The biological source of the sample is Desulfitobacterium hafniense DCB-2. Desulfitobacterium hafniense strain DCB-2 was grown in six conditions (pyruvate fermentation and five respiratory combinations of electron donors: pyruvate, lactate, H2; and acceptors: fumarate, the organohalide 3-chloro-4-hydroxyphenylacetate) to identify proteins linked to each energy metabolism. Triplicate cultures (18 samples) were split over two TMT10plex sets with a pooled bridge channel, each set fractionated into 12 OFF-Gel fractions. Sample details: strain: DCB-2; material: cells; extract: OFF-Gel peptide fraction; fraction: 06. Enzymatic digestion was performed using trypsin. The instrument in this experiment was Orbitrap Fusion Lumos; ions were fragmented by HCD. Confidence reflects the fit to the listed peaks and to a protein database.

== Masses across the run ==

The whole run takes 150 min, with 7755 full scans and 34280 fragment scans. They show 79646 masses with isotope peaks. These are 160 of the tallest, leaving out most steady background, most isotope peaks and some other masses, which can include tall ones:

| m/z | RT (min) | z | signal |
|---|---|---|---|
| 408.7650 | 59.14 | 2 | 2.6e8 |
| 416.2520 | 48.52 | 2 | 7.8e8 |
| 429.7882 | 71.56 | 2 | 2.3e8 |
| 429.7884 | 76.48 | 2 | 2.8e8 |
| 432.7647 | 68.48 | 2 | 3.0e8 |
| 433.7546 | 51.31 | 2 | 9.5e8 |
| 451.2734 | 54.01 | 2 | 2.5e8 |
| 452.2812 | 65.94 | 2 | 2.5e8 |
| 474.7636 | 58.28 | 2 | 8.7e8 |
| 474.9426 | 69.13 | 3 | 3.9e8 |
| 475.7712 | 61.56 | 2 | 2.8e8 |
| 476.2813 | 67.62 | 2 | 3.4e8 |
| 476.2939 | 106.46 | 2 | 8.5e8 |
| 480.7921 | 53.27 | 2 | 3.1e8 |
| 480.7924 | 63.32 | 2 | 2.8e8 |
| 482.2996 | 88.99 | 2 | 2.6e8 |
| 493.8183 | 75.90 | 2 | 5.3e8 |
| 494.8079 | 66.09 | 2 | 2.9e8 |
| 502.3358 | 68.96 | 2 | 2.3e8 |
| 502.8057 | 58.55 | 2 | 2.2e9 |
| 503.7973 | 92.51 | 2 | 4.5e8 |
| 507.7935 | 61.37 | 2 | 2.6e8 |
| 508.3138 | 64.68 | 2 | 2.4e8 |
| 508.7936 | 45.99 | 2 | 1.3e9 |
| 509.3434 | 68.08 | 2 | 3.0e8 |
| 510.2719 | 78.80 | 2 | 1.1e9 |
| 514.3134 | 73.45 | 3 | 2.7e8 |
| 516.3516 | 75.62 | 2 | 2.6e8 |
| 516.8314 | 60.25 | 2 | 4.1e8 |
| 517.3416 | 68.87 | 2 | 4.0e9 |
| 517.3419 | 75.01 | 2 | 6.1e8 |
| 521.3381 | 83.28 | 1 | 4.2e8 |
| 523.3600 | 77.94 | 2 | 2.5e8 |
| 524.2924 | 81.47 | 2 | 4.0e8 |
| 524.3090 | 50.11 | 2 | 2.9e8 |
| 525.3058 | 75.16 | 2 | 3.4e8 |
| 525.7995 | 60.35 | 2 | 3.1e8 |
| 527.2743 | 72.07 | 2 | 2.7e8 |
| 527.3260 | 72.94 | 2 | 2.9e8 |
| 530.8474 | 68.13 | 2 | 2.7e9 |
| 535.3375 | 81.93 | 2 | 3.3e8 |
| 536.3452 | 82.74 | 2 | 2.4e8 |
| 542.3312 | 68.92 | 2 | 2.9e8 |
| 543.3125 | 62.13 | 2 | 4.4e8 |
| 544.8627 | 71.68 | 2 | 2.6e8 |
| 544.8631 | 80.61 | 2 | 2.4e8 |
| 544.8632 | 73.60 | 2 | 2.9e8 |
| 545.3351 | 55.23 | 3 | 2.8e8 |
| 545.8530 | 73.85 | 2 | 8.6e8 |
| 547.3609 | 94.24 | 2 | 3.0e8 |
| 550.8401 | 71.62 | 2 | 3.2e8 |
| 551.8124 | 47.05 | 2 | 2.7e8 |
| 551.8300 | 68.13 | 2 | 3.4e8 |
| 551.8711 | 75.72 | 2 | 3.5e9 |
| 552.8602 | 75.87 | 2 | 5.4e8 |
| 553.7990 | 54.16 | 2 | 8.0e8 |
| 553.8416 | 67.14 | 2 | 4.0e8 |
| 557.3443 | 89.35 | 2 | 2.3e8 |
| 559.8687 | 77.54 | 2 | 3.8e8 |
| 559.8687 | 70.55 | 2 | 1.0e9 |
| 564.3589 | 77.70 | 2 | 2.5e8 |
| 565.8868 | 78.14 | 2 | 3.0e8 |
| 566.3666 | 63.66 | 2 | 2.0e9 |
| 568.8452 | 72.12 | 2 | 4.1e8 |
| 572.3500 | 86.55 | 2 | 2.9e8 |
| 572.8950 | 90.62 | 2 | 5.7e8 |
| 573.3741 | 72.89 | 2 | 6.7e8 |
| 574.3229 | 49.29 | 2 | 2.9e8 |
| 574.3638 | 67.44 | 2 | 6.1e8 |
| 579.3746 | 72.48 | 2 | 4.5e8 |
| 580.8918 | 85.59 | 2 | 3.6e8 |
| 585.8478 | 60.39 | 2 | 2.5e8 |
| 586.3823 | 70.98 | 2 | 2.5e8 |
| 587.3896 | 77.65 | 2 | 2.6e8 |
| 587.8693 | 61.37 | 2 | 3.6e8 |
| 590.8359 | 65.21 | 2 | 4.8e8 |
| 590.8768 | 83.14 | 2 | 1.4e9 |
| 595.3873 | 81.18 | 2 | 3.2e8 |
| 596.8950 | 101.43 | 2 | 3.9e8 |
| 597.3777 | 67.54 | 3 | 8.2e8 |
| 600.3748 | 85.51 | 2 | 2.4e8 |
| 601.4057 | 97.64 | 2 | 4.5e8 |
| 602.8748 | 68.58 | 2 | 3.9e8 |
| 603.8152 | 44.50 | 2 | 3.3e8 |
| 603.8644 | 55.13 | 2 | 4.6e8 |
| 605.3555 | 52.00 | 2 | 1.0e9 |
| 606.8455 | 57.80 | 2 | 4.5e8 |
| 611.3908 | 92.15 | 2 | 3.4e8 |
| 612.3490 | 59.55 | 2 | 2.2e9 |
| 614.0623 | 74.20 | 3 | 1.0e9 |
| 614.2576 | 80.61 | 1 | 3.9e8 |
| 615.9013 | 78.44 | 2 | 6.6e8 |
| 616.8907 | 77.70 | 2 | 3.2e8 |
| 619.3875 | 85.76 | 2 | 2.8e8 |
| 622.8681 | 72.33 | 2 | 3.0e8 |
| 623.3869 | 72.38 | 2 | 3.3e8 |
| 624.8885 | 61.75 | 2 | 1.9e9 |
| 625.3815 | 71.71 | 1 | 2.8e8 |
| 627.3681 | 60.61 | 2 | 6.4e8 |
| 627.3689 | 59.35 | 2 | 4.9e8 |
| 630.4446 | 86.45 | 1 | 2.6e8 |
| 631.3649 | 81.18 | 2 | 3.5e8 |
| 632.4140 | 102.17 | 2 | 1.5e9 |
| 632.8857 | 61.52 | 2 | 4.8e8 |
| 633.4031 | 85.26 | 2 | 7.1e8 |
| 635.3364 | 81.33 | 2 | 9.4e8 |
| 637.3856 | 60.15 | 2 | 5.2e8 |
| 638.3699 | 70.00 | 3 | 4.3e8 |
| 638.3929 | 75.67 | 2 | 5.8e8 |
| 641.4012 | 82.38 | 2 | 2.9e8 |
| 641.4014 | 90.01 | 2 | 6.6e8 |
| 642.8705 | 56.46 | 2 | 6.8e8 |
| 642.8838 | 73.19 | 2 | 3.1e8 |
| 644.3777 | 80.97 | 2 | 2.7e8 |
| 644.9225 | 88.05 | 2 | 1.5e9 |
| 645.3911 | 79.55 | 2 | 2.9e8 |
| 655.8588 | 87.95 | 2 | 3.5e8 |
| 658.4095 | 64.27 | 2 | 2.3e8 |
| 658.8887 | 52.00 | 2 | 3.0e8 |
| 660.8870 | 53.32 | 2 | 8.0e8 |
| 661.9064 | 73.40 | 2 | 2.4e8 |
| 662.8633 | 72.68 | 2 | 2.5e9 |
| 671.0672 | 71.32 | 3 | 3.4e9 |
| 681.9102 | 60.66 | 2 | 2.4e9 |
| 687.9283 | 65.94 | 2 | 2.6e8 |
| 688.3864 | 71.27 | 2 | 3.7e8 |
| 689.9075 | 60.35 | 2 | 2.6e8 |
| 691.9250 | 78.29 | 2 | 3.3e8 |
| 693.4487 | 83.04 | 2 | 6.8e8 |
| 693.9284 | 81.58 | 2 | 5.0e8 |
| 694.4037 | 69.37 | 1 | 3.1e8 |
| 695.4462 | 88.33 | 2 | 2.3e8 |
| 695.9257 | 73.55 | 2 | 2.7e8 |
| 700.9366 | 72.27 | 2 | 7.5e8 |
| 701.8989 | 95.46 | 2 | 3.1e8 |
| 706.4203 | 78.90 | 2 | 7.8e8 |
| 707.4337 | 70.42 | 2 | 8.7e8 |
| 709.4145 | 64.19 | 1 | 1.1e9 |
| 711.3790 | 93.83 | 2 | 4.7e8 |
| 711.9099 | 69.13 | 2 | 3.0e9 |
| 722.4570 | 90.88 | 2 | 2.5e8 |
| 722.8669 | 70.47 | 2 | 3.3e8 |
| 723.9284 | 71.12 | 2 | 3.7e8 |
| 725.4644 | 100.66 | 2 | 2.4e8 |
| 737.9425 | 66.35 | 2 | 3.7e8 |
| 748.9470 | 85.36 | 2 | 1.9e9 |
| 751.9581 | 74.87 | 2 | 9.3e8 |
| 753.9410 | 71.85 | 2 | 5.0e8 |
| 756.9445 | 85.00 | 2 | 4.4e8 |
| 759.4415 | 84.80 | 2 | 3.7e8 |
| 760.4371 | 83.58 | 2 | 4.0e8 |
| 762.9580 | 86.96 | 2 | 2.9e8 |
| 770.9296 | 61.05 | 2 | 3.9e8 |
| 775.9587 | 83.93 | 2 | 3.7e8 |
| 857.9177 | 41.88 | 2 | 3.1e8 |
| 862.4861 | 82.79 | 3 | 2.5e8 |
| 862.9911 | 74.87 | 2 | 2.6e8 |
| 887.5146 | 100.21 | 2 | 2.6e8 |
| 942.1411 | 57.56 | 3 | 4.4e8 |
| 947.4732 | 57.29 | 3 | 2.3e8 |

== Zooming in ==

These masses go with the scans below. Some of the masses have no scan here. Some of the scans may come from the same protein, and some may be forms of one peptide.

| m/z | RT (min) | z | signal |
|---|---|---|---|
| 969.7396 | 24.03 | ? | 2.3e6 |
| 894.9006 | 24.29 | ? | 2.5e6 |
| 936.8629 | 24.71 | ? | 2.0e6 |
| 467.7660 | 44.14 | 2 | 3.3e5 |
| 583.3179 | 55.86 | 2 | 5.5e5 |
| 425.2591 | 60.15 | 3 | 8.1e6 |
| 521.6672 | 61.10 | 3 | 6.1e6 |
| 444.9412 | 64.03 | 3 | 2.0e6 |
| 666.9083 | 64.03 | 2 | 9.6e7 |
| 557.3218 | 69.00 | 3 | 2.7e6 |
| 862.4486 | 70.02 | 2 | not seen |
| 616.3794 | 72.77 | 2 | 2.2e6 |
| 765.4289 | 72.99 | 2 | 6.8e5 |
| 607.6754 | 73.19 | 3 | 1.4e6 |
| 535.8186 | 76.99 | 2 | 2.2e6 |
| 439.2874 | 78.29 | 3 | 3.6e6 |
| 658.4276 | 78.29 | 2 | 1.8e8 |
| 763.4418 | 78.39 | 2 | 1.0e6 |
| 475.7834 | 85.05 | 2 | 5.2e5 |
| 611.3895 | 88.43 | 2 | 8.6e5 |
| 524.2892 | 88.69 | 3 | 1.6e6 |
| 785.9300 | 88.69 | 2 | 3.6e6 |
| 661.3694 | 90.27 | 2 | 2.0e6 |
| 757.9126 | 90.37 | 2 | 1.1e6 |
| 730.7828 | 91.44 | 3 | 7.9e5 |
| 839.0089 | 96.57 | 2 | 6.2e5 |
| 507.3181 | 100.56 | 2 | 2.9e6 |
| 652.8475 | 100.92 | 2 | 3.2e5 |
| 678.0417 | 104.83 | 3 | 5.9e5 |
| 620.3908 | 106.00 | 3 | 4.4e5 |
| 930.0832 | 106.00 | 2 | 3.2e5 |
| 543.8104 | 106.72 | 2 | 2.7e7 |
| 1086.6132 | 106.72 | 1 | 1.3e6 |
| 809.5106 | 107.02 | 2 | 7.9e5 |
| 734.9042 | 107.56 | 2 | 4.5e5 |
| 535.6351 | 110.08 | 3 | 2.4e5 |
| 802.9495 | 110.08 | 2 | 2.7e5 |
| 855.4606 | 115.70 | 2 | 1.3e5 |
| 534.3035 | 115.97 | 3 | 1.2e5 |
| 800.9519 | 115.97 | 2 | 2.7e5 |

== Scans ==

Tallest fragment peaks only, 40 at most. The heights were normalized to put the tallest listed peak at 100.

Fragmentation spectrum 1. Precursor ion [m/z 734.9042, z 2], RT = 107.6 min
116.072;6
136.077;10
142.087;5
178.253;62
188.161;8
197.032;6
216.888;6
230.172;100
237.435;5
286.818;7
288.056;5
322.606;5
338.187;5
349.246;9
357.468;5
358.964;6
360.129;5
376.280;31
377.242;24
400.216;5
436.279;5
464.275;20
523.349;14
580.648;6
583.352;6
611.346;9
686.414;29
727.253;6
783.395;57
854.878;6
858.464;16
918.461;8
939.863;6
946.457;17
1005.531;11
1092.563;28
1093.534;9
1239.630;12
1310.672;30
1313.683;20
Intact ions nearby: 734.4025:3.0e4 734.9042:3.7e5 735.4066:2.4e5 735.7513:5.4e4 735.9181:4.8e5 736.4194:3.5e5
Ranking:
  [TMT6plex]-FSFGDYFK[TMT6plex]	almost certain
Labelled peaks: 136.08 -> imm(Y) | 230.17 -> whole tag | 349.25 -> a1 | 376.28 -> y1 | 377.24 -> b1 | 436.28 -> a2 | 464.28 -> b2 | 523.35 -> y2 | 583.35 -> a3 | 611.35 -> b3 | 686.41 -> y3 | 783.40 -> b5 | 858.46 -> y5 | 918.46 -> a6 | 946.46 -> b6 | 1005.53 -> y6 | 1092.56 -> y7 | 1093.53 -> b7

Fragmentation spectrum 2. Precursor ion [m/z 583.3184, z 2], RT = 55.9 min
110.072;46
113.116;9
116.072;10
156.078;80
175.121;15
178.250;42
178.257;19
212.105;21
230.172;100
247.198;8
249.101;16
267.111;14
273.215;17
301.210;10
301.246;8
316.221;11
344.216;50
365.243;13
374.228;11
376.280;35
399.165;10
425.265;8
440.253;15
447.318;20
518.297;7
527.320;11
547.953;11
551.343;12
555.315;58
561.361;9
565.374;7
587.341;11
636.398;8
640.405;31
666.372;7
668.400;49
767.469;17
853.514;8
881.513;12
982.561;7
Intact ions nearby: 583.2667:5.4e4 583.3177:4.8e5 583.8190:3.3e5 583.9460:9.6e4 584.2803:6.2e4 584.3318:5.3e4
Ranking:
  [TMT6plex]-NPNIVNEH	almost certain
Labelled peaks: 110.07 -> imm(H) | 156.08 -> y1 | 212.11 -> internal PN | 230.17 -> whole tag | 267.11 -> y2-18 | 316.22 -> a1 | 344.22 -> b1 | 399.17 -> y3 | 527.32 -> a3 | 555.32 -> b3 | 640.41 -> a4 | 668.40 -> b4 | 767.47 -> b5 | 853.51 -> a6 | 881.51 -> b6

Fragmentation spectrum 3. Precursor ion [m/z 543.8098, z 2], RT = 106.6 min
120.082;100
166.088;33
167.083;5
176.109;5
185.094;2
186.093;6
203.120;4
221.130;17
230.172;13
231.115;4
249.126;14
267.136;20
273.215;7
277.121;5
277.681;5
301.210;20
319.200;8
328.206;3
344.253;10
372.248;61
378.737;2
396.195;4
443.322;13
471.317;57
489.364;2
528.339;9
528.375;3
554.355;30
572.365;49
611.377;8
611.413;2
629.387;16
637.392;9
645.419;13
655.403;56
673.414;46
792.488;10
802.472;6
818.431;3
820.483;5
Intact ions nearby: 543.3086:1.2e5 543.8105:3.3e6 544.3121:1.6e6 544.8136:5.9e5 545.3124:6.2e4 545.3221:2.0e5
Ranking:
  [TMT6plex]-AAVTTFTF	almost certain
Labelled peaks: 120.08 -> imm(F) | 166.09 -> y1 | 230.17 -> whole tag | 249.13 -> y2-18 | 267.14 -> y2 | 273.22 -> a1 | 301.21 -> b1 | 344.25 -> a2 | 372.25 -> b2 | 396.20 -> y3-18 | 443.32 -> a3 | 471.32 -> b3 | 554.36 -> b4-18 | 572.37 -> b4 | 645.42 -> a5 | 655.40 -> b5-18 | 673.41 -> b5 | 792.49 -> a6 | 802.47 -> b6-18 | 820.48 -> b6

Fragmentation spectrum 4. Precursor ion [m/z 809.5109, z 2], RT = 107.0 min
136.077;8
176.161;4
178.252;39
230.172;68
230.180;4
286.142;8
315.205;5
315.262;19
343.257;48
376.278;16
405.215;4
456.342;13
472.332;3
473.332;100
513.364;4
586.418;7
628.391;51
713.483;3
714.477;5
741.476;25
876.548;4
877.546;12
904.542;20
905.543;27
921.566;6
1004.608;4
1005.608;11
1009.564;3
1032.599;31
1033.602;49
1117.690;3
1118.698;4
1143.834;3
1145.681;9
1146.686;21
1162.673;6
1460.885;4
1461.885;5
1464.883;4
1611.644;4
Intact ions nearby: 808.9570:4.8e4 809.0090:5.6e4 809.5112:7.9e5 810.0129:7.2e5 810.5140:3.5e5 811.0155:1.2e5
Ranking:
  [TMT6plex]-LIGDLYQIPK[TMT6plex]	almost certain
Labelled peaks: 136.08 -> imm(Y) | 230.17 -> whole tag | 286.14 -> internal IGD | 315.26 -> a1 | 343.26 -> b1 | 376.28 -> y1 | 405.22 -> internal LYQ | 456.34 -> b2 | 473.33 -> y2 | 513.36 -> b3 | 586.42 -> y3 | 628.39 -> b4 | 713.48 -> a5 | 714.48 -> y4 | 741.48 -> b5 | 876.55 -> a6 | 877.55 -> y5 | 904.54 -> b6 | 1004.61 -> a7 | 1032.60 -> b7 | 1117.69 -> a8 | 1118.70 -> a8 iso1 | 1145.68 -> b8 | 1162.67 -> y8

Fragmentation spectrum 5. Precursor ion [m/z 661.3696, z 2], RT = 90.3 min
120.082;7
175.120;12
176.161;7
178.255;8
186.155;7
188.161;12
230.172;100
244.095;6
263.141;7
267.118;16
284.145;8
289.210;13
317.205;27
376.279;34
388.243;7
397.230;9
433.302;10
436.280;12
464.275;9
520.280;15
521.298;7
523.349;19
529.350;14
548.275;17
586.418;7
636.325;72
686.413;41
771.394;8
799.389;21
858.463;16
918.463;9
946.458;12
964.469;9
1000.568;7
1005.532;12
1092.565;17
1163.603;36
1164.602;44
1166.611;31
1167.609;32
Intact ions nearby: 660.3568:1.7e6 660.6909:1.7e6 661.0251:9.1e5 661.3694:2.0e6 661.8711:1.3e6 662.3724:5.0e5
Against scan 1, this peptide measures about 147.07 Da lighter. Recurring here: scan 1's y1, y2, y3, y5 and y6. Shifted by that mass: that scan's b2 to 317.21 (b1 here), b3 to 464.28 (b2 here), b5 to 636.33 (b4 here), b6 to 799.39 (b5 here), b7 to 946.46 (b6 here).
Ranking:
  [TMT6plex]-SFGDYFK[TMT6plex]	almost certain
Labelled peaks: 120.08 -> imm(F) | 230.17 -> whole tag | 289.21 -> a1 | 317.21 -> b1 | 376.28 -> y1 | 436.28 -> a2 | 464.28 -> b2 | 521.30 -> b3 | 523.35 -> y2 | 636.33 -> b4 | 686.41 -> y3 | 771.39 -> a5 | 799.39 -> b5 | 858.46 -> y5 | 918.46 -> a6 | 946.46 -> b6 | 1005.53 -> y6

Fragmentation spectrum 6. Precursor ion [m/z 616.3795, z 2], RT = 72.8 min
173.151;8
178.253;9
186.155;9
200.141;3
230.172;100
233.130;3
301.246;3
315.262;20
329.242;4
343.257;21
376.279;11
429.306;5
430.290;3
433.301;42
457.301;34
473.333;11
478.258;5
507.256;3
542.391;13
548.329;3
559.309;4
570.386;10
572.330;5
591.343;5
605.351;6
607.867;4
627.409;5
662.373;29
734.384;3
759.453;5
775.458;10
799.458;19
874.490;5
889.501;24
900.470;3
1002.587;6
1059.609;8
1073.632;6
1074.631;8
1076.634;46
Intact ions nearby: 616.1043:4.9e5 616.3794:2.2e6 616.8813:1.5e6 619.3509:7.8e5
Ranking:
  [TMT6plex]-INIGGDGK[TMT6plex]	almost certain
Labelled peaks: 230.17 -> whole tag | 315.26 -> a1 | 343.26 -> b1 | 376.28 -> y1 | 429.31 -> a2 | 433.30 -> y2 | 457.30 -> b2 | 542.39 -> a3 | 548.33 -> y3 | 570.39 -> b3 | 605.35 -> y4 | 607.87 -> parent-17^2+ | 627.41 -> b4 | 662.37 -> y5 | 775.46 -> y6 | 799.46 -> b6 | 889.50 -> y7

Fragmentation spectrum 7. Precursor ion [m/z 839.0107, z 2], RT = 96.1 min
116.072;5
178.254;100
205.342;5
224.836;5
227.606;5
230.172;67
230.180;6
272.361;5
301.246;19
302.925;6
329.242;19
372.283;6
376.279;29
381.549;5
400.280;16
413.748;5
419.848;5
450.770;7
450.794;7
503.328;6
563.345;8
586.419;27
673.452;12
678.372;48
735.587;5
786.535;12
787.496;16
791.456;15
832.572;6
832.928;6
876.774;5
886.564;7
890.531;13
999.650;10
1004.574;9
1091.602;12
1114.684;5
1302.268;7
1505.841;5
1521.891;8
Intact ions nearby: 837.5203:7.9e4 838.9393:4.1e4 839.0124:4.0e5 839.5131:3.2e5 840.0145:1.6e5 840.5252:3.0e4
Ranking:
  [TMT6plex]-VAYDIVNSPLK[TMT6plex]	almost certain
Labelled peaks: 230.17 -> whole tag | 301.25 -> a1 | 329.24 -> b1 | 372.28 -> a2 | 376.28 -> y1 | 400.28 -> b2 | 563.35 -> b3 | 586.42 -> y3 | 673.45 -> y4 | 678.37 -> b4 | 787.50 -> y5 | 791.46 -> b5 | 886.56 -> y6 | 890.53 -> b6 | 999.65 -> y7 | 1004.57 -> b7 | 1091.60 -> b8 | 1114.68 -> y8

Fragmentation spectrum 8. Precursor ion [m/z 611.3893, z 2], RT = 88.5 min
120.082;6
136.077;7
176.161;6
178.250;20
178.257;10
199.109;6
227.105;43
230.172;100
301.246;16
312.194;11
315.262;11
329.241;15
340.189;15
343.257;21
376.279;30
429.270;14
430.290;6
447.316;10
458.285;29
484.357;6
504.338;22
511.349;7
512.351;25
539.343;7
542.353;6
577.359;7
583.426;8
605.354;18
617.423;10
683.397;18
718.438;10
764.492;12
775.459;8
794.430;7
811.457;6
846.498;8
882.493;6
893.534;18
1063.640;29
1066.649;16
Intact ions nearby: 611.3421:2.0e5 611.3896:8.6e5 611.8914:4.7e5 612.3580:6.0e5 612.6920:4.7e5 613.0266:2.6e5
Ranking:
  [TMT6plex]-VEFLGAK[TMT6plex]	almost certain
Labelled peaks: 120.08 -> imm(F) | 230.17 -> whole tag | 301.25 -> a1 | 329.24 -> b1 | 376.28 -> y1 | 430.29 -> a2 | 447.32 -> y2 | 458.29 -> b2 | 504.34 -> y3 | 577.36 -> a3 | 605.35 -> b3 | 617.42 -> y4 | 718.44 -> b4 | 764.49 -> y5 | 775.46 -> b5 | 846.50 -> b6 | 893.53 -> y6

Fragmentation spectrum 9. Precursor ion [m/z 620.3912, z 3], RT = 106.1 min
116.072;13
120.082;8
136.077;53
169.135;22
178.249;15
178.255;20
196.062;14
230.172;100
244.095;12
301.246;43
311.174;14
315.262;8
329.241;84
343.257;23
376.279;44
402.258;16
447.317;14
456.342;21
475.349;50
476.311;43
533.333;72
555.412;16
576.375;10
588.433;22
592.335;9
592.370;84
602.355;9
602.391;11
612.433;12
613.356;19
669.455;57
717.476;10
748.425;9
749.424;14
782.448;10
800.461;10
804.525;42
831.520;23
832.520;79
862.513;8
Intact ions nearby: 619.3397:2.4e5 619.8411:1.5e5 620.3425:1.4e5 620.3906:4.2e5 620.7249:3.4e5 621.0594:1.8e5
Ranking:
  [TMT6plex]-IIVGGYPVNEIVK[TMT6plex]	almost certain
Labelled peaks: 136.08 -> imm(Y) | 230.17 -> whole tag | 311.17 -> internal PVN | 315.26 -> a1 | 343.26 -> b1 | 376.28 -> y1 | 456.34 -> b2 | 475.35 -> y2 | 555.41 -> b3 | 588.43 -> y3 | 612.43 -> b4 | 669.46 -> b5 | 717.48 -> y4 | 804.53 -> a6 | 831.52 -> y5 | 832.52 -> b6

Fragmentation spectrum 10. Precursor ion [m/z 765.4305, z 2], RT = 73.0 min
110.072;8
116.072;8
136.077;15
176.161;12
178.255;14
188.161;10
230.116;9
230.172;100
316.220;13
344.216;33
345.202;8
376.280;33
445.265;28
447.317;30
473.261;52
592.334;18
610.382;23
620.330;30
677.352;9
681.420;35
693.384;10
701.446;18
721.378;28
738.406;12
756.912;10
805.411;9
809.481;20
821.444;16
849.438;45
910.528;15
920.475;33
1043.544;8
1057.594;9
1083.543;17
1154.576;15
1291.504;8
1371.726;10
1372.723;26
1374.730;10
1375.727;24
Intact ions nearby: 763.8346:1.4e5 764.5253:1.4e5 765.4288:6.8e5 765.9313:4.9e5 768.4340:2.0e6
Ranking:
  [TMT6plex]-NEFTQAYAK[TMT6plex]	almost certain
Labelled peaks: 136.08 -> imm(Y) | 230.12 -> internal TQ | 230.17 -> whole tag | 316.22 -> a1 | 344.22 -> b1 | 376.28 -> y1 | 445.27 -> a2 | 447.32 -> y2 | 473.26 -> b2 | 592.33 -> a3 | 610.38 -> y3 | 620.33 -> b3 | 681.42 -> y4 | 693.38 -> a4 | 721.38 -> b4 | 756.91 -> parent-17^2+ | 809.48 -> y5 | 821.44 -> a5 | 849.44 -> b5 | 910.53 -> y6 | 920.48 -> b6 | 1057.59 -> y7 | 1083.54 -> b7 | 1154.58 -> b8

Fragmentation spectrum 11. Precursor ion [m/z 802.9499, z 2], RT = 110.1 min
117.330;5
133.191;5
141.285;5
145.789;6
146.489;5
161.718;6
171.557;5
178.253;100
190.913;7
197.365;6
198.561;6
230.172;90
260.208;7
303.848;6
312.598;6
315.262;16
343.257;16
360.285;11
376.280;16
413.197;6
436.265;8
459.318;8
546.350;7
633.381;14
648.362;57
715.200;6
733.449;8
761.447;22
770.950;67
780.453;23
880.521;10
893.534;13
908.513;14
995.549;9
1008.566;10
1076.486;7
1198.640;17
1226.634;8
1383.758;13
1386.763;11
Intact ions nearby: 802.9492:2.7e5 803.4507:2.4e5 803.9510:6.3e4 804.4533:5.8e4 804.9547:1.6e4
Ranking:
  [TMT6plex]-IW[Trp->Kynurenin]DIFSSM[Oxidation]K[TMT6plex]	highly likely
Labelled peaks: 230.17 -> whole tag | 315.26 -> a1 | 343.26 -> b1 | 376.28 -> y1 | 459.32 -> y2-64 | 546.35 -> y3-64 | 633.38 -> y4-64 | 648.36 -> b3 | 733.45 -> a4 | 761.45 -> b4 | 770.95 -> parent-64^2+ | 780.45 -> y5-64 | 880.52 -> a5 | 893.53 -> y6-64 | 908.51 -> b5 | 995.55 -> b6 | 1008.57 -> y7-64 | 1198.64 -> y8-64

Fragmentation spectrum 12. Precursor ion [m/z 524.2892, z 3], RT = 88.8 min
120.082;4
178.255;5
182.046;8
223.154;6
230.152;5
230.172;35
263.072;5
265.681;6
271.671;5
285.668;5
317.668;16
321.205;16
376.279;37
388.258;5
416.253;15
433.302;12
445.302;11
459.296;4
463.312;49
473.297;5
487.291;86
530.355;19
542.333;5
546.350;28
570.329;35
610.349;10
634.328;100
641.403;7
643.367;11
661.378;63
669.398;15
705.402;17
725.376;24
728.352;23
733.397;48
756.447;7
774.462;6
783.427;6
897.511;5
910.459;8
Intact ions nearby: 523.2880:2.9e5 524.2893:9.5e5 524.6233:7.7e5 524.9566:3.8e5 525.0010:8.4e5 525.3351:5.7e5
Ranking:
  [TMT6plex]-WAM[Oxidation]VIDM[Oxidation]SK[TMT6plex]	almost certain
Labelled peaks: 223.15 -> y2-18^2+ | 230.17 -> whole tag | 263.07 -> internal DM[Oxidation] | 376.28 -> y1 | 388.26 -> a1 | 416.25 -> b1 | 445.30 -> y2-18 | 459.30 -> a2 | 463.31 -> y2 | 487.29 -> b2 | 546.35 -> y3-64 | 570.33 -> b3-64 | 610.35 -> y3 | 634.33 -> b3 | 661.38 -> y4-64 | 669.40 -> b4-64 | 705.40 -> a4 | 725.38 -> y4 | 733.40 -> b4 | 774.46 -> y5-64 | 897.51 -> b6-64

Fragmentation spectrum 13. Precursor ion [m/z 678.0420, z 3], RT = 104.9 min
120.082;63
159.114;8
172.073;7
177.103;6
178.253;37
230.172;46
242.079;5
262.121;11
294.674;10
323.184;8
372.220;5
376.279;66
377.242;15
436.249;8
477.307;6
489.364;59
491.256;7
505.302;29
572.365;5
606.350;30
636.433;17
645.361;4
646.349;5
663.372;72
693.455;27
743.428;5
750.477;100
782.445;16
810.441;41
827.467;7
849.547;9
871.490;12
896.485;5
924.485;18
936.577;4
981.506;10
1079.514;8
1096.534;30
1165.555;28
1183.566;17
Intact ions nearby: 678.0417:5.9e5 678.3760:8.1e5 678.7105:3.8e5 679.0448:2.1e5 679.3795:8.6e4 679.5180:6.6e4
Ranking:
  [TMT6plex]-FQTGFNGDSVGGFLK[TMT6plex]	almost certain
Labelled peaks: 120.08 -> imm(F) | 172.07 -> internal NG | 230.17 -> whole tag | 262.12 -> internal FN | 376.28 -> y1 | 377.24 -> b1 | 477.31 -> a2 | 489.36 -> y2 | 505.30 -> b2 | 606.35 -> b3 | 636.43 -> y3 | 645.36 -> b4-18 | 646.35 -> b4-17 | 663.37 -> b4 | 693.46 -> y4 | 750.48 -> y5 | 782.45 -> a5 | 810.44 -> b5 | 849.55 -> y6 | 896.49 -> a6 | 924.49 -> b6 | 936.58 -> y7 | 981.51 -> b7 | 1079.51 -> b8-17 | 1096.53 -> b8 | 1165.56 -> b9-18 | 1183.57 -> b9

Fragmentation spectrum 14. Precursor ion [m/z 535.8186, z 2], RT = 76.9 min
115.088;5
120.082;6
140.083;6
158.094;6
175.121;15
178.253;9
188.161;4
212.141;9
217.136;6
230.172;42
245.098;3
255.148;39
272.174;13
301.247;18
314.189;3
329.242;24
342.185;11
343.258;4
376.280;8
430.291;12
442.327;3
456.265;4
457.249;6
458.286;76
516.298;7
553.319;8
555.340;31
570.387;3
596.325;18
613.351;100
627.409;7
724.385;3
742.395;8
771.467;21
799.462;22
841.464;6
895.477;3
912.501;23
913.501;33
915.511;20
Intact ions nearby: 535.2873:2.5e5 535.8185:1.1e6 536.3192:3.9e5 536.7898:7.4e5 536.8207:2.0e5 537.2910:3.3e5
Ranking:
  [TMT6plex]-VEPPFPR	almost certain
Labelled peaks: 120.08 -> imm(F) | 158.09 -> y1-17 | 175.12 -> y1 | 230.17 -> whole tag | 255.15 -> y2-17 | 272.17 -> y2 | 301.25 -> a1 | 329.24 -> b1 | 342.19 -> internal PPF | 430.29 -> a2 | 458.29 -> b2 | 516.30 -> y4 | 555.34 -> b3 | 596.33 -> y5-17 | 613.35 -> y5 | 724.39 -> y6-18 | 742.40 -> y6 | 771.47 -> a5 | 799.46 -> b5

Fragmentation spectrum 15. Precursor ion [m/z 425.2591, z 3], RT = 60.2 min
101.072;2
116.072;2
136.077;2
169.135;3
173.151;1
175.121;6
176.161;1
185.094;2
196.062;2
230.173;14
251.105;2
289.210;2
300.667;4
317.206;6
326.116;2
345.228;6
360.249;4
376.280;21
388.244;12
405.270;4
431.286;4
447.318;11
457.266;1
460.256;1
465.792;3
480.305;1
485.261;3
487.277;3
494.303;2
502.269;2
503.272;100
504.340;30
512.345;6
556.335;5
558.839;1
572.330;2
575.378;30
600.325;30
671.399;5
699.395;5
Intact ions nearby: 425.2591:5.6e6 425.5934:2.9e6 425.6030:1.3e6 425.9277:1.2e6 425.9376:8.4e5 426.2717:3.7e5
Ranking:
  [TMT6plex]-SADPVAGAK[TMT6plex]	almost certain
Labelled peaks: 230.17 -> whole tag | 289.21 -> a1 | 317.21 -> b1 | 360.25 -> a2 | 376.28 -> y1 | 388.24 -> b2 | 447.32 -> y2 | 485.26 -> b3-18 | 503.27 -> b3 | 504.34 -> y3 | 572.33 -> a4 | 575.38 -> y4 | 600.33 -> b4 | 671.40 -> a5 | 699.40 -> b5

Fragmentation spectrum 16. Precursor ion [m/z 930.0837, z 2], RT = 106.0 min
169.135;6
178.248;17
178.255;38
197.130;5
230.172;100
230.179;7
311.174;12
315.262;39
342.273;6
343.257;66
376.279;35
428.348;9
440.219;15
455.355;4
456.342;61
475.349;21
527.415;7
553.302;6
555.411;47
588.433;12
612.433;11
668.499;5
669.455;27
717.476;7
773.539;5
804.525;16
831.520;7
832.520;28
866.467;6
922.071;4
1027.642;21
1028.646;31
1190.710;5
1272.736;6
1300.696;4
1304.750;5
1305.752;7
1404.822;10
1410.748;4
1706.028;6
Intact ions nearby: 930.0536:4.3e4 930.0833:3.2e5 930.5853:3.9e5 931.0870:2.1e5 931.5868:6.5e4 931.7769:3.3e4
Same neutral mass as scan 9, at another charge and at about the same time. Shared peaks include scan 9's b4, b5, b6, y1, y2, y3, y4 and y5.
Ranking:
  [TMT6plex]-IIVGGYPVNEIVK[TMT6plex]	almost certain
Labelled peaks: 169.14 -> internal PV-28 | 197.13 -> internal PV | 230.17 -> whole tag | 311.17 -> internal PVN | 315.26 -> a1 | 343.26 -> b1 | 376.28 -> y1 | 428.35 -> a2 | 440.22 -> internal PVNE | 456.34 -> b2 | 475.35 -> y2 | 527.42 -> a3 | 553.30 -> internal PVNEI | 555.41 -> b3 | 588.43 -> y3 | 612.43 -> b4 | 669.46 -> b5 | 717.48 -> y4 | 804.53 -> a6 | 831.52 -> y5 | 832.52 -> b6 | 1027.64 -> y7 | 1028.65 -> b8 | 1190.71 -> y8 | 1304.75 -> y10 | 1305.75 -> y10 iso1

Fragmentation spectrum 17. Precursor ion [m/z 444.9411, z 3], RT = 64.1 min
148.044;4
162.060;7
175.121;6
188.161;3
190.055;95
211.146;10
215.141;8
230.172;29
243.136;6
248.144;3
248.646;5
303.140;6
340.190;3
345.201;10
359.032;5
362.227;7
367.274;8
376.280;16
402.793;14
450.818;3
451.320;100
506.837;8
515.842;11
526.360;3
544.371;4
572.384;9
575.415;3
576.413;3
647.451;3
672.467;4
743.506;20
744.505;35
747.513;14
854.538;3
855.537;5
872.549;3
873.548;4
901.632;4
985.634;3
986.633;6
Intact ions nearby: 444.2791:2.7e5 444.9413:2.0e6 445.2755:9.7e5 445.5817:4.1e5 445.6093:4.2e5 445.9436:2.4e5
Ranking:
  [Acetyl]-M[Oxidation]IEPAK[TMT6plex]K[TMT6plex]	almost certain
Labelled peaks: 162.06 -> a1 | 190.06 -> b1 | 215.14 -> internal IE-28 | 230.17 -> whole tag | 243.14 -> internal IE | 303.14 -> b2 | 340.19 -> internal IEP | 367.27 -> y2^2+ | 376.28 -> y1 | 402.79 -> y3^2+ | 451.32 -> y4^2+ | 506.84 -> y5-18^2+ | 515.84 -> y5^2+ | 526.36 -> internal PAK[TMT6plex] | 572.38 -> y6^2+ | 901.63 -> y4

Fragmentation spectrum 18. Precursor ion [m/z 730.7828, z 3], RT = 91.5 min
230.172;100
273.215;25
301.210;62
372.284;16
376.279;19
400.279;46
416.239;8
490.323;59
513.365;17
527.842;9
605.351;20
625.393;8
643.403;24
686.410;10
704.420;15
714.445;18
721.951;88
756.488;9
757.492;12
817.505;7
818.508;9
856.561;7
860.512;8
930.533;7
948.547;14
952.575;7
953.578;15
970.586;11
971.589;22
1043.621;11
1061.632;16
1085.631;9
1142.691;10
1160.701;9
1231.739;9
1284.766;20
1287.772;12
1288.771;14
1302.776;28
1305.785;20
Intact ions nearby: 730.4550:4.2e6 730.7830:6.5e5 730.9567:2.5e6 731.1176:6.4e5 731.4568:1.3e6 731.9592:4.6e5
Ranking:
  [TMT6plex]-M[Oxidation]K[TMT6plex]DGVLVLGAAVEGK[TMT6plex]	less likely
Labelled peaks: 230.17 -> whole tag | 376.28 -> y1 | 416.24 -> b3-18^2+ | 643.40 -> y4-18 | 714.45 -> y5-18 | 860.51 -> y7

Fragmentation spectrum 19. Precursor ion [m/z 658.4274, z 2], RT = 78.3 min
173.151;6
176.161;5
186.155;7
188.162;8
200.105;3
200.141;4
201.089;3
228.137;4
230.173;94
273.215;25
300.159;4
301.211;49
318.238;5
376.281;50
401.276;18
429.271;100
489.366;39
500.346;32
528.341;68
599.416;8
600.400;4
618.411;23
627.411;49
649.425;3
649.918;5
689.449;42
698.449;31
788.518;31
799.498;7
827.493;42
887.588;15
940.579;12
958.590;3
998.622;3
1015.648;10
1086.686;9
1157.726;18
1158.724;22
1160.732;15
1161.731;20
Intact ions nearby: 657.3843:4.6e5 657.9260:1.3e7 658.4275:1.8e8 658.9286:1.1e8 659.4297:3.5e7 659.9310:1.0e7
Ranking:
  [TMT6plex]-AQVVAEIK[TMT6plex]	almost certain
Labelled peaks: 200.14 -> internal QV-28 | 201.09 -> internal AE | 228.14 -> internal QV | 230.17 -> whole tag | 273.22 -> a1 | 300.16 -> internal VAE | 301.21 -> b1 | 376.28 -> y1 | 401.28 -> a2 | 429.27 -> b2 | 489.37 -> y2 | 500.35 -> a3 | 528.34 -> b3 | 599.42 -> a4 | 600.40 -> y3-18 | 618.41 -> y3 | 627.41 -> b4 | 649.43 -> parent-18^2+ | 649.92 -> parent-17^2+ | 689.45 -> y4 | 698.45 -> b5 | 788.52 -> y5 | 799.50 -> a6 | 827.49 -> b6 | 887.59 -> y6 | 940.58 -> b7 | 998.62 -> y7-17 | 1015.65 -> y7

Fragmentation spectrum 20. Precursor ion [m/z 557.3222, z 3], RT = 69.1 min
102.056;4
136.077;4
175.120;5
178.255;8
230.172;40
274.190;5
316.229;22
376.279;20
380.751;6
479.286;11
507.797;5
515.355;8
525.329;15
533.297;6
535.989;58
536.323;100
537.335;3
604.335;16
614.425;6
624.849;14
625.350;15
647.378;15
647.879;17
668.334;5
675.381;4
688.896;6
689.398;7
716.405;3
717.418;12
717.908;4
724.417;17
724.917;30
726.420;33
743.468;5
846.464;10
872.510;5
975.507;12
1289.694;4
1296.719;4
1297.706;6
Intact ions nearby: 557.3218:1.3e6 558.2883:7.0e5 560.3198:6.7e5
Ranking:
  [TMT6plex]-M[Oxidation]GYALEEVRK[TMT6plex]	almost certain
Labelled peaks: 102.06 -> imm(E) | 136.08 -> imm(Y) | 230.17 -> whole tag | 316.23 -> y3^2+ | 376.28 -> y1 | 380.75 -> y4^2+ | 515.36 -> y2-17 | 533.30 -> b3-64 | 535.99 -> parent-64^3+ | 536.32 -> parent-64^3+ iso1 | 537.34 -> y7^2+ | 604.34 -> b4-64 | 614.43 -> y3-17 | 647.38 -> y9^2+ | 647.88 -> y9^2+ iso1 | 668.33 -> b4 | 717.42 -> b5-64 | 743.47 -> y4-17 | 846.46 -> b6-64 | 872.51 -> y5-17 | 975.51 -> b7-64

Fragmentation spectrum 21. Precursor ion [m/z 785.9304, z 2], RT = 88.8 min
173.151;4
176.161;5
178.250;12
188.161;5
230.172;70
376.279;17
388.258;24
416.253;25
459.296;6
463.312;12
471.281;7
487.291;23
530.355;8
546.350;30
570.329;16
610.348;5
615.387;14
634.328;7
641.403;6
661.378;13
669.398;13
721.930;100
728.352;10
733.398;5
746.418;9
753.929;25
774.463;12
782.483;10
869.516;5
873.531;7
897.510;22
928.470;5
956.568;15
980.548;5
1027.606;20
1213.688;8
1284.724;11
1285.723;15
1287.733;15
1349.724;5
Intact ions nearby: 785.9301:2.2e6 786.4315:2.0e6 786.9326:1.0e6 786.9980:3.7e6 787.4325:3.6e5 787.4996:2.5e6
Same neutral mass as scan 12, at another charge and at about the same time. Shared peaks include that scan's b1, b2, b3, b4, y1, y2 and y3.
Ranking:
  [TMT6plex]-WAM[Oxidation]VIDM[Oxidation]SK[TMT6plex]	almost certain
Labelled peaks: 230.17 -> whole tag | 376.28 -> y1 | 388.26 -> a1 | 416.25 -> b1 | 459.30 -> a2 | 463.31 -> y2 | 487.29 -> b2 | 546.35 -> y3-64 | 570.33 -> b3-64 | 610.35 -> y3 | 634.33 -> b3 | 661.38 -> y4-64 | 669.40 -> b4-64 | 733.40 -> b4 | 753.93 -> parent-64^2+ | 774.46 -> y5-64 | 782.48 -> b5-64 | 873.53 -> y6-64 | 897.51 -> b6-64
Probably co-isolated: [TMT6plex]-GYYDVTLPGK[TMT6plex], 2+, precursor 785.95. Ions: 530.36 -> y3 | 728.35 -> b4 | 928.47 -> b6 | 1284.72 -> y9

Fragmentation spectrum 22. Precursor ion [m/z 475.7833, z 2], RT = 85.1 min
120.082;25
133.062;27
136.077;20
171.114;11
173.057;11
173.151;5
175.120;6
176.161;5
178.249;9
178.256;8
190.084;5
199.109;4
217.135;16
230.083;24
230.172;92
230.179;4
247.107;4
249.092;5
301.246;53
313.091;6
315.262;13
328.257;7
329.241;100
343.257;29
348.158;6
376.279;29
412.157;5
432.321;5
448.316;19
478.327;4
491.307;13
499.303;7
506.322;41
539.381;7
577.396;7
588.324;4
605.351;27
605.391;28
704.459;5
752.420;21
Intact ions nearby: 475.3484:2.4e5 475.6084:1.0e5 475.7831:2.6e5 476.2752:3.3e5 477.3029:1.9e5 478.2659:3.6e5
Ranking:
  [TMT6plex]-IYVVGGN	almost certain
Labelled peaks: 133.06 -> y1 | 136.08 -> imm(Y) | 173.06 -> y2-17 | 190.08 -> y2 | 230.17 -> whole tag | 247.11 -> y3 | 315.26 -> a1 | 343.26 -> b1 | 478.33 -> a2 | 506.32 -> b2 | 577.40 -> a3 | 605.39 -> b3 | 704.46 -> b4

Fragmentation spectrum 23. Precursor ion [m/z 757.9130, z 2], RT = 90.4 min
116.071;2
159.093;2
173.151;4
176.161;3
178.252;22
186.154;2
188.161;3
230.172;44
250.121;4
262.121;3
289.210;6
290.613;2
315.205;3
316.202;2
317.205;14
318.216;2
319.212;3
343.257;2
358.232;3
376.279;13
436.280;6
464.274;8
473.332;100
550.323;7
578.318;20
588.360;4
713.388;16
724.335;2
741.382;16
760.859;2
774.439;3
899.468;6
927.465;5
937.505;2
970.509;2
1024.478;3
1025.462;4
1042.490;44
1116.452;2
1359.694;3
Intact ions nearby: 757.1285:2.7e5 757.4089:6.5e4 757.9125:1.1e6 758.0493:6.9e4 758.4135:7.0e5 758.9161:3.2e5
Ranking:
  [TMT6plex]-SFNYWDPK[TMT6plex]	almost certain
Labelled peaks: 159.09 -> imm(W) | 230.17 -> whole tag | 262.12 -> internal FN | 289.21 -> a1 | 317.21 -> b1 | 376.28 -> y1 | 436.28 -> a2 | 464.27 -> b2 | 473.33 -> y2 | 550.32 -> a3 | 578.32 -> b3 | 588.36 -> y3 | 713.39 -> a4 | 741.38 -> b4 | 774.44 -> y4 | 899.47 -> a5 | 927.47 -> b5 | 937.51 -> y5 | 1024.48 -> b6-18 | 1025.46 -> b6-17 | 1042.49 -> b6

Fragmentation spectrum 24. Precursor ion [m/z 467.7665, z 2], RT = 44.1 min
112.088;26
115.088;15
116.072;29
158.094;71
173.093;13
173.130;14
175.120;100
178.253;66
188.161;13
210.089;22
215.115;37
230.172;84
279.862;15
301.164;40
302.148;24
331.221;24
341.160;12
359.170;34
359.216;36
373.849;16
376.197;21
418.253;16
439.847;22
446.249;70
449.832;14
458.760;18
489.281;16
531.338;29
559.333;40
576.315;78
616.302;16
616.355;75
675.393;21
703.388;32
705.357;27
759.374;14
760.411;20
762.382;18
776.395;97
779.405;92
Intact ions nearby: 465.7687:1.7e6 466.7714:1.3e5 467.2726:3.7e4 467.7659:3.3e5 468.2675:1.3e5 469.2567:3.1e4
Ranking:
  [TMT6plex]-ESIGSGR	almost certain
Labelled peaks: 112.09 -> imm(R-17) | 158.09 -> y1-17 | 175.12 -> y1 | 215.12 -> y2-17 | 230.17 -> whole tag | 301.16 -> y3-18 | 302.15 -> y3-17 | 331.22 -> a1 | 359.17 -> y4-17 | 359.22 -> b1 | 376.20 -> y4 | 418.25 -> a2 | 446.25 -> b2 | 458.76 -> parent-18^2+ | 489.28 -> y5 | 531.34 -> a3 | 559.33 -> b3 | 576.32 -> y6 | 616.36 -> b4 | 675.39 -> a5 | 703.39 -> b5 | 760.41 -> b6

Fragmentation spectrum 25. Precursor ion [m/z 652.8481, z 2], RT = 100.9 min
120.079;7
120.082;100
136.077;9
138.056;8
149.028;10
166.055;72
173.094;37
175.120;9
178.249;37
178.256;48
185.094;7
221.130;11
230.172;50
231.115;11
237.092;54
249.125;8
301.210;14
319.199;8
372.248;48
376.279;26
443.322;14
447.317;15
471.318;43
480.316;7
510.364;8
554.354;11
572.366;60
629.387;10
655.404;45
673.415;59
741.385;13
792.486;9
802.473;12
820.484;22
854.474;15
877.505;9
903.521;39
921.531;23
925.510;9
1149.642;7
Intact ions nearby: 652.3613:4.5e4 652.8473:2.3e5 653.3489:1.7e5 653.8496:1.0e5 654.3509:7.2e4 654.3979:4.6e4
Relative to scan 3, the neutral mass is about 218.08 Da heavier. The peaks in common include that scan's b1, b2, b3, b4, b5 and b6.
Ranking:
  [TMT6plex]-AAVTTFTFAM[Oxidation]	almost certain
Labelled peaks: 120.08 -> imm(F) | 166.06 -> y1 | 173.09 -> y2-64 | 221.13 -> internal TF-28 | 230.17 -> whole tag | 231.12 -> internal TF-18 | 237.09 -> y2 | 249.13 -> internal TF | 301.21 -> b1 | 372.25 -> b2 | 443.32 -> a3 | 471.32 -> b3 | 554.35 -> b4-18 | 572.37 -> b4 | 655.40 -> b5-18 | 673.42 -> b5 | 792.49 -> a6 | 802.47 -> b6-18 | 820.48 -> b6 | 903.52 -> b7-18 | 921.53 -> b7

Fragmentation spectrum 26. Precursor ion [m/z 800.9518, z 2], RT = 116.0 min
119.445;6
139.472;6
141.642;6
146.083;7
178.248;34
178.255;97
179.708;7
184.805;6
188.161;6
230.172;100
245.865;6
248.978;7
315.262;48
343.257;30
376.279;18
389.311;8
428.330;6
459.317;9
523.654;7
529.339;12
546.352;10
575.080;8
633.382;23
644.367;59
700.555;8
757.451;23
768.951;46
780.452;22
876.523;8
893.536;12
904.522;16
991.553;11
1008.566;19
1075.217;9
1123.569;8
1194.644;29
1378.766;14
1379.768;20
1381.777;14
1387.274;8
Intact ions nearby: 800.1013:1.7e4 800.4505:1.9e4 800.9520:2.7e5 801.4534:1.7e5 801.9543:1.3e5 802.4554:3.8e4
Compared with scan 11, the neutral mass is about 4.00 Da lighter. Shared peaks include that scan's b1 and y1. Moved by the same mass: that scan's b3 to 644.37, b4 to 757.45, b5 to 904.52, b6 to 991.55.
Ranking:
  [TMT6plex]-IWDIFSSM[Oxidation]K[TMT6plex]	highly likely
Labelled peaks: 230.17 -> whole tag | 315.26 -> a1 | 343.26 -> b1 | 376.28 -> y1 | 459.32 -> y2-64 | 529.34 -> b2 | 546.35 -> y3-64 | 633.38 -> y4-64 | 644.37 -> b3 | 757.45 -> b4 | 768.95 -> parent-64^2+ | 780.45 -> y5-64 | 876.52 -> a5 | 893.54 -> y6-64 | 904.52 -> b5 | 991.55 -> b6 | 1008.57 -> y7-64 | 1194.64 -> y8-64

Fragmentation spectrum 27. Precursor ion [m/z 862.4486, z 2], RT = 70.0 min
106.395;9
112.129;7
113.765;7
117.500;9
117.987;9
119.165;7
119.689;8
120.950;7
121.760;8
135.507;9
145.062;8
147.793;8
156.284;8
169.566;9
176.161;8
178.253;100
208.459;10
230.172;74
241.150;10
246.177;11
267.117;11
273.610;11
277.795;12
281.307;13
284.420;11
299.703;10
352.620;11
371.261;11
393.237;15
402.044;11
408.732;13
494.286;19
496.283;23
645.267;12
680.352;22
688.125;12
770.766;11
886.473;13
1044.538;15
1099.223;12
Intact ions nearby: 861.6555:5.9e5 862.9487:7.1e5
Ranking: not identified

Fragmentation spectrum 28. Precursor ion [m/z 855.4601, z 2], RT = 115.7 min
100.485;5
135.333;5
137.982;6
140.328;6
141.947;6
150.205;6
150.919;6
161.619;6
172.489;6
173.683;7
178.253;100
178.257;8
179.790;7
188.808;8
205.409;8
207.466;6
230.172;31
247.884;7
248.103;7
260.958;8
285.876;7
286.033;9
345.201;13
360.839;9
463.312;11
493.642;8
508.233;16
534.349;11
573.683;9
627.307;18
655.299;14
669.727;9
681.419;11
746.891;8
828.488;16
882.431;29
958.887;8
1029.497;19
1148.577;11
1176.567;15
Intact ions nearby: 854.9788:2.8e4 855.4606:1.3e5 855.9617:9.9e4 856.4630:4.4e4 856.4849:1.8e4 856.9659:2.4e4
Ranking:
  [TMT6plex]-DM[Dioxidation]FLNFFASK[TMT6plex]	highly likely
Labelled peaks: 230.17 -> whole tag | 345.20 -> b1 | 463.31 -> y2 | 508.23 -> b2 | 534.35 -> y3 | 627.31 -> a3 | 655.30 -> b3 | 681.42 -> y4 | 828.49 -> y5 | 882.43 -> b5 | 1029.50 -> b6 | 1148.58 -> a7 | 1176.57 -> b7

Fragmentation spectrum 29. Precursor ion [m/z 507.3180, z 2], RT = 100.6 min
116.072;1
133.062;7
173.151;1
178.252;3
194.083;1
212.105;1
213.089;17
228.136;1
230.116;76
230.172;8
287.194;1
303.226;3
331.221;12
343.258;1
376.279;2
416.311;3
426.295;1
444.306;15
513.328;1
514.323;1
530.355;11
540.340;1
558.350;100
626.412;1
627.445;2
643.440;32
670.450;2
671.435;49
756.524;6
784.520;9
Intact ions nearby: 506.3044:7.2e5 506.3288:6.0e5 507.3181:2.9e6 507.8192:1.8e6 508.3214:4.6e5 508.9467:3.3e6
Ranking:
  [TMT6plex]-TLNLLPN	almost certain
Labelled peaks: 133.06 -> y1 | 212.11 -> y2-18 | 213.09 -> y2-17 | 228.14 -> internal LN | 230.12 -> y2 | 230.17 -> whole tag | 303.23 -> a1 | 331.22 -> b1 | 416.31 -> a2 | 426.30 -> b2-18 | 444.31 -> b2 | 530.36 -> a3 | 540.34 -> b3-18 | 558.35 -> b3 | 643.44 -> a4 | 671.44 -> b4 | 756.52 -> a5 | 784.52 -> b5

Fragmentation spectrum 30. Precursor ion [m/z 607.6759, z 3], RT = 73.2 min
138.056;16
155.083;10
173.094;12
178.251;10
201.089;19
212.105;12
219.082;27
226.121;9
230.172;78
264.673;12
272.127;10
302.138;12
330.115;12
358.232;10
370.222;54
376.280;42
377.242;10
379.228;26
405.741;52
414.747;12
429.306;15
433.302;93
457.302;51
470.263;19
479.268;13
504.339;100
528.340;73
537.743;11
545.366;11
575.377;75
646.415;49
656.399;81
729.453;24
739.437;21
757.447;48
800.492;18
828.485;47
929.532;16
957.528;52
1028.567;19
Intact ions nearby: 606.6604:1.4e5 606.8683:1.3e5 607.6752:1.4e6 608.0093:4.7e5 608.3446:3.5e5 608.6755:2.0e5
Ranking:
  [TMT6plex]-GGLAQTAEAM[Oxidation]AAAGK[TMT6plex]	almost certain
Labelled peaks: 155.08 -> internal TA-18 | 173.09 -> internal TA | 201.09 -> internal AE | 219.08 -> internal AM[Oxidation] | 230.17 -> whole tag | 272.13 -> internal AEA | 302.14 -> internal TAE | 376.28 -> y1 | 429.31 -> a3 | 433.30 -> y2 | 457.30 -> b3 | 504.34 -> y3 | 528.34 -> b4 | 575.38 -> y4 | 646.42 -> y5 | 656.40 -> b5 | 729.45 -> a6 | 739.44 -> b6-18 | 757.45 -> b6 | 800.49 -> a7 | 828.49 -> b7 | 929.53 -> a8 | 957.53 -> b8 | 1028.57 -> b9

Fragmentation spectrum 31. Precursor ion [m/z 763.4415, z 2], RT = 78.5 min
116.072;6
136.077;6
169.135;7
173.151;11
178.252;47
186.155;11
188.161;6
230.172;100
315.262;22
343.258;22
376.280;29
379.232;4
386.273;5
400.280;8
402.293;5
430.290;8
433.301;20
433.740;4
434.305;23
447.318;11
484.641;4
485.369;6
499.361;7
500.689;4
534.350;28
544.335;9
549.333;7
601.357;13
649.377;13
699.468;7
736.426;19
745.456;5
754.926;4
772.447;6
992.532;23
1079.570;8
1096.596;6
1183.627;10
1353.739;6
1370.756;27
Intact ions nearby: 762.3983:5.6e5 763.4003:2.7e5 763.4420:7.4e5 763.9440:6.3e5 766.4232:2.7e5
Ranking:
  [TMT6plex]-LSNGYLDSAK[TMT6plex]	almost certain
Labelled peaks: 136.08 -> imm(Y) | 230.17 -> whole tag | 315.26 -> a1 | 343.26 -> b1 | 376.28 -> y1 | 402.29 -> a2 | 430.29 -> b2 | 447.32 -> y2 | 534.35 -> y3 | 544.34 -> b3 | 601.36 -> b4 | 649.38 -> y4 | 754.93 -> parent-17^2+ | 992.53 -> b7 | 1079.57 -> b8 | 1096.60 -> y8 | 1183.63 -> y9

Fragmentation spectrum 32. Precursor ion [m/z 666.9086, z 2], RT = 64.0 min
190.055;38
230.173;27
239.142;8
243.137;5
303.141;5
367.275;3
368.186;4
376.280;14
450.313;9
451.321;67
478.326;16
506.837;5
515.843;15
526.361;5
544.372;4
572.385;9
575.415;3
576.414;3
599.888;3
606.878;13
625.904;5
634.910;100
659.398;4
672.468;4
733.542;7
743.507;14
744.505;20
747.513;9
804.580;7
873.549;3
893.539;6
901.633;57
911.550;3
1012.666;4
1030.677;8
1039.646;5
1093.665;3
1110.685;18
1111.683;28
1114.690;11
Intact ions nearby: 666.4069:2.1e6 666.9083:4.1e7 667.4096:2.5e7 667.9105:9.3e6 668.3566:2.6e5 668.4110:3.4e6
Same neutral mass as scan 17, in a different charge state and at about the same time. Shared peaks include that scan's b1, b2, y1, y4, y4^2+, y5^2+ and y6^2+.
Ranking:
  [Acetyl]-M[Oxidation]IEPAK[TMT6plex]K[TMT6plex]	almost certain
Labelled peaks: 190.06 -> b1 | 230.17 -> whole tag | 239.14 -> b2-64 | 243.14 -> internal IE | 303.14 -> b2 | 368.19 -> b3-64 | 376.28 -> y1 | 451.32 -> y4^2+ | 506.84 -> y5-18^2+ | 515.84 -> y5^2+ | 526.36 -> internal PAK[TMT6plex] | 572.39 -> y6^2+ | 634.91 -> parent-64^2+ | 733.54 -> y2 | 804.58 -> y3 | 893.54 -> b6-64 | 901.63 -> y4 | 1012.67 -> y5-18 | 1030.68 -> y5

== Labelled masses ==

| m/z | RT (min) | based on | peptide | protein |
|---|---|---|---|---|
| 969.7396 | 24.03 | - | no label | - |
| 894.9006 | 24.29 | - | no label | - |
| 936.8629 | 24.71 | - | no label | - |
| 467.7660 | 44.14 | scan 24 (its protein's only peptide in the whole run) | [TMT6plex]-ESIGSGR | Helix-turn-helix domain-containing protein (B8G1P7) (rests on one peptide) |
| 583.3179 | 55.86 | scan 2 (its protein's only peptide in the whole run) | [TMT6plex]-NPNIVNEH | Site-specific DNA-methyltransferase (adenine-specific) (B8FZG4) (rests on one peptide) |
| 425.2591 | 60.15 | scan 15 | [TMT6plex]-SADPVAGAK[TMT6plex] | rplJ |
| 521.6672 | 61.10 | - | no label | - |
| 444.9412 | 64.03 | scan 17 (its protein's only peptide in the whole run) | [Acetyl]-M[Oxidation]IEPAK[TMT6plex]K[TMT6plex] | Alpha-ribazole transporter (B8FSB7) (rests on one peptide) |
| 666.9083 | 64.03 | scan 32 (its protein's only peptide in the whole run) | [Acetyl]-M[Oxidation]IEPAK[TMT6plex]K[TMT6plex] | Alpha-ribazole transporter (B8FSB7) (rests on one peptide) |
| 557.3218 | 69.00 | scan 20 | [TMT6plex]-M[Oxidation]GYALEEVRK[TMT6plex] | rplJ |
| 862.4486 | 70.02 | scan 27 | no label | - |
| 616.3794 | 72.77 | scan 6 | [TMT6plex]-INIGGDGK[TMT6plex] | N-acetylmuramoyl-L-alanine amidase (B8FWZ9) |
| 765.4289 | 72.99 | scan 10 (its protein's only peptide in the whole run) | [TMT6plex]-NEFTQAYAK[TMT6plex] | Ribonuclease H (B8FYP4) (rests on one peptide) |
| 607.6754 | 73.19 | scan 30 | [TMT6plex]-GGLAQTAEAM[Oxidation]AAAGK[TMT6plex] | DoxX family protein (B8G2A0) |
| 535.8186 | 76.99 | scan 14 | [TMT6plex]-VEPPFPR | alaS |
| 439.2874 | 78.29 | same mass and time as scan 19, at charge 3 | [TMT6plex]-AQVVAEIK[TMT6plex] | rplJ |
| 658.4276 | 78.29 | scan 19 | [TMT6plex]-AQVVAEIK[TMT6plex] | rplJ |
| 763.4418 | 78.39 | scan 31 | [TMT6plex]-LSNGYLDSAK[TMT6plex] | N-acetylmuramoyl-L-alanine amidase (B8FWZ9) |
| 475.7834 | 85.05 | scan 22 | [TMT6plex]-IYVVGGN | N-acetylmuramoyl-L-alanine amidase (B8FWZ9) |
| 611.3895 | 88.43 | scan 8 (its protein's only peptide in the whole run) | [TMT6plex]-VEFLGAK[TMT6plex] | Beta-lactamase domain protein (B8FWM9) (rests on one peptide) |
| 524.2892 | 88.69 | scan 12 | [TMT6plex]-WAM[Oxidation]VIDM[Oxidation]SK[TMT6plex] | 4Fe-4S ferredoxin iron-sulfur binding domain protein (B8G0Q8) |
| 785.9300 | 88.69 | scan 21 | [TMT6plex]-WAM[Oxidation]VIDM[Oxidation]SK[TMT6plex] | 4Fe-4S ferredoxin iron-sulfur binding domain protein (B8G0Q8) |
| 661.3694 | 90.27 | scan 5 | [TMT6plex]-SFGDYFK[TMT6plex] | alaS |
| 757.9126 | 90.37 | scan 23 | [TMT6plex]-SFNYWDPK[TMT6plex] | 4Fe-4S ferredoxin iron-sulfur binding domain protein (B8G0Q8) |
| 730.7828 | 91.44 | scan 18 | [TMT6plex]-M[Oxidation]K[TMT6plex]DGVLVLGAAVEGK[TMT6plex] (only a guess) | alaS, if the peptide is right |
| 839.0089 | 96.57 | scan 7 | [TMT6plex]-VAYDIVNSPLK[TMT6plex] | Type I phosphodiesterase/nucleotide pyrophosphatase (B8G0G8) |
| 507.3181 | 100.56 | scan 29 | [TMT6plex]-TLNLLPN | D-amino-acid transaminase (B8FVN2) |
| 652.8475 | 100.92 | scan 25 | [TMT6plex]-AAVTTFTFAM[Oxidation] | Rubrerythrin (B8FT92) |
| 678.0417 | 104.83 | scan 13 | [TMT6plex]-FQTGFNGDSVGGFLK[TMT6plex] | DoxX family protein (B8G2A0) |
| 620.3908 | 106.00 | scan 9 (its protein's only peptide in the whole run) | [TMT6plex]-IIVGGYPVNEIVK[TMT6plex] | Cobalamin B12-binding domain protein (B8FYM9) (rests on one peptide) |
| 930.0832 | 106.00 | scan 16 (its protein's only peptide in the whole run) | [TMT6plex]-IIVGGYPVNEIVK[TMT6plex] | Cobalamin B12-binding domain protein (B8FYM9) (rests on one peptide) |
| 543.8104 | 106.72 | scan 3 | [TMT6plex]-AAVTTFTF | Rubrerythrin (B8FT92) |
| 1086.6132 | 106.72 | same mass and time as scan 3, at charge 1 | [TMT6plex]-AAVTTFTF | Rubrerythrin (B8FT92) |
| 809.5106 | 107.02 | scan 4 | [TMT6plex]-LIGDLYQIPK[TMT6plex] | ABC transporter related (B8FV75) |
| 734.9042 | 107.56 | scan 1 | [TMT6plex]-FSFGDYFK[TMT6plex] | alaS |
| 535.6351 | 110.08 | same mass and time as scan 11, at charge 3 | [TMT6plex]-IW[Trp->Kynurenin]DIFSSM[Oxidation]K[TMT6plex] | ResB family protein (B8G2M6) |
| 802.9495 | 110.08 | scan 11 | [TMT6plex]-IW[Trp->Kynurenin]DIFSSM[Oxidation]K[TMT6plex] | ResB family protein (B8G2M6) |
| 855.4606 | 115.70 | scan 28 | [TMT6plex]-DM[Dioxidation]FLNFFASK[TMT6plex] | alaS |
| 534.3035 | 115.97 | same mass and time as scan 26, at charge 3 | [TMT6plex]-IWDIFSSM[Oxidation]K[TMT6plex] | ResB family protein (B8G2M6) |
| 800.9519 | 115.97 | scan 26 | [TMT6plex]-IWDIFSSM[Oxidation]K[TMT6plex] | ResB family protein (B8G2M6) |

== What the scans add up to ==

- Scans 1, 5, 14 and 28: 4 peptides of Alanine--tRNA ligase (alaS, Q24UT2). These scans cover residues 9-18, 54-60 and 92-99 of its 875 residues. Scan 18 may belong here too.
- Scans 3 and 25: 2 peptides of Rubrerythrin (Dhaf_2295, B8FT92). These scans cover residues 100-109 of its 164 residues.
- Scans 6, 22 and 31: 3 peptides of N-acetylmuramoyl-L-alanine amidase (Dhaf_0822, B8FWZ9). These scans cover residues 165-172, 205-214 and 216-222 of its 253 residues.
- Scans 12, 21 and 23: 2 peptides of 4Fe-4S ferredoxin iron-sulfur binding domain protein (Dhaf_0259, B8G0Q8). These scans cover residues 51-59 and 169-176 of its 264 residues.
- Scans 13 and 30: 2 peptides of DoxX family protein (Dhaf_1362, B8G2A0). These scans cover residues 29-58 of its 191 residues.
- Scans 15, 19 and 20: 3 peptides of Large ribosomal subunit protein uL10 (rplJ, B8G1V2). These scans cover residues 8-15, 84-92 and 159-168 of its 174 residues.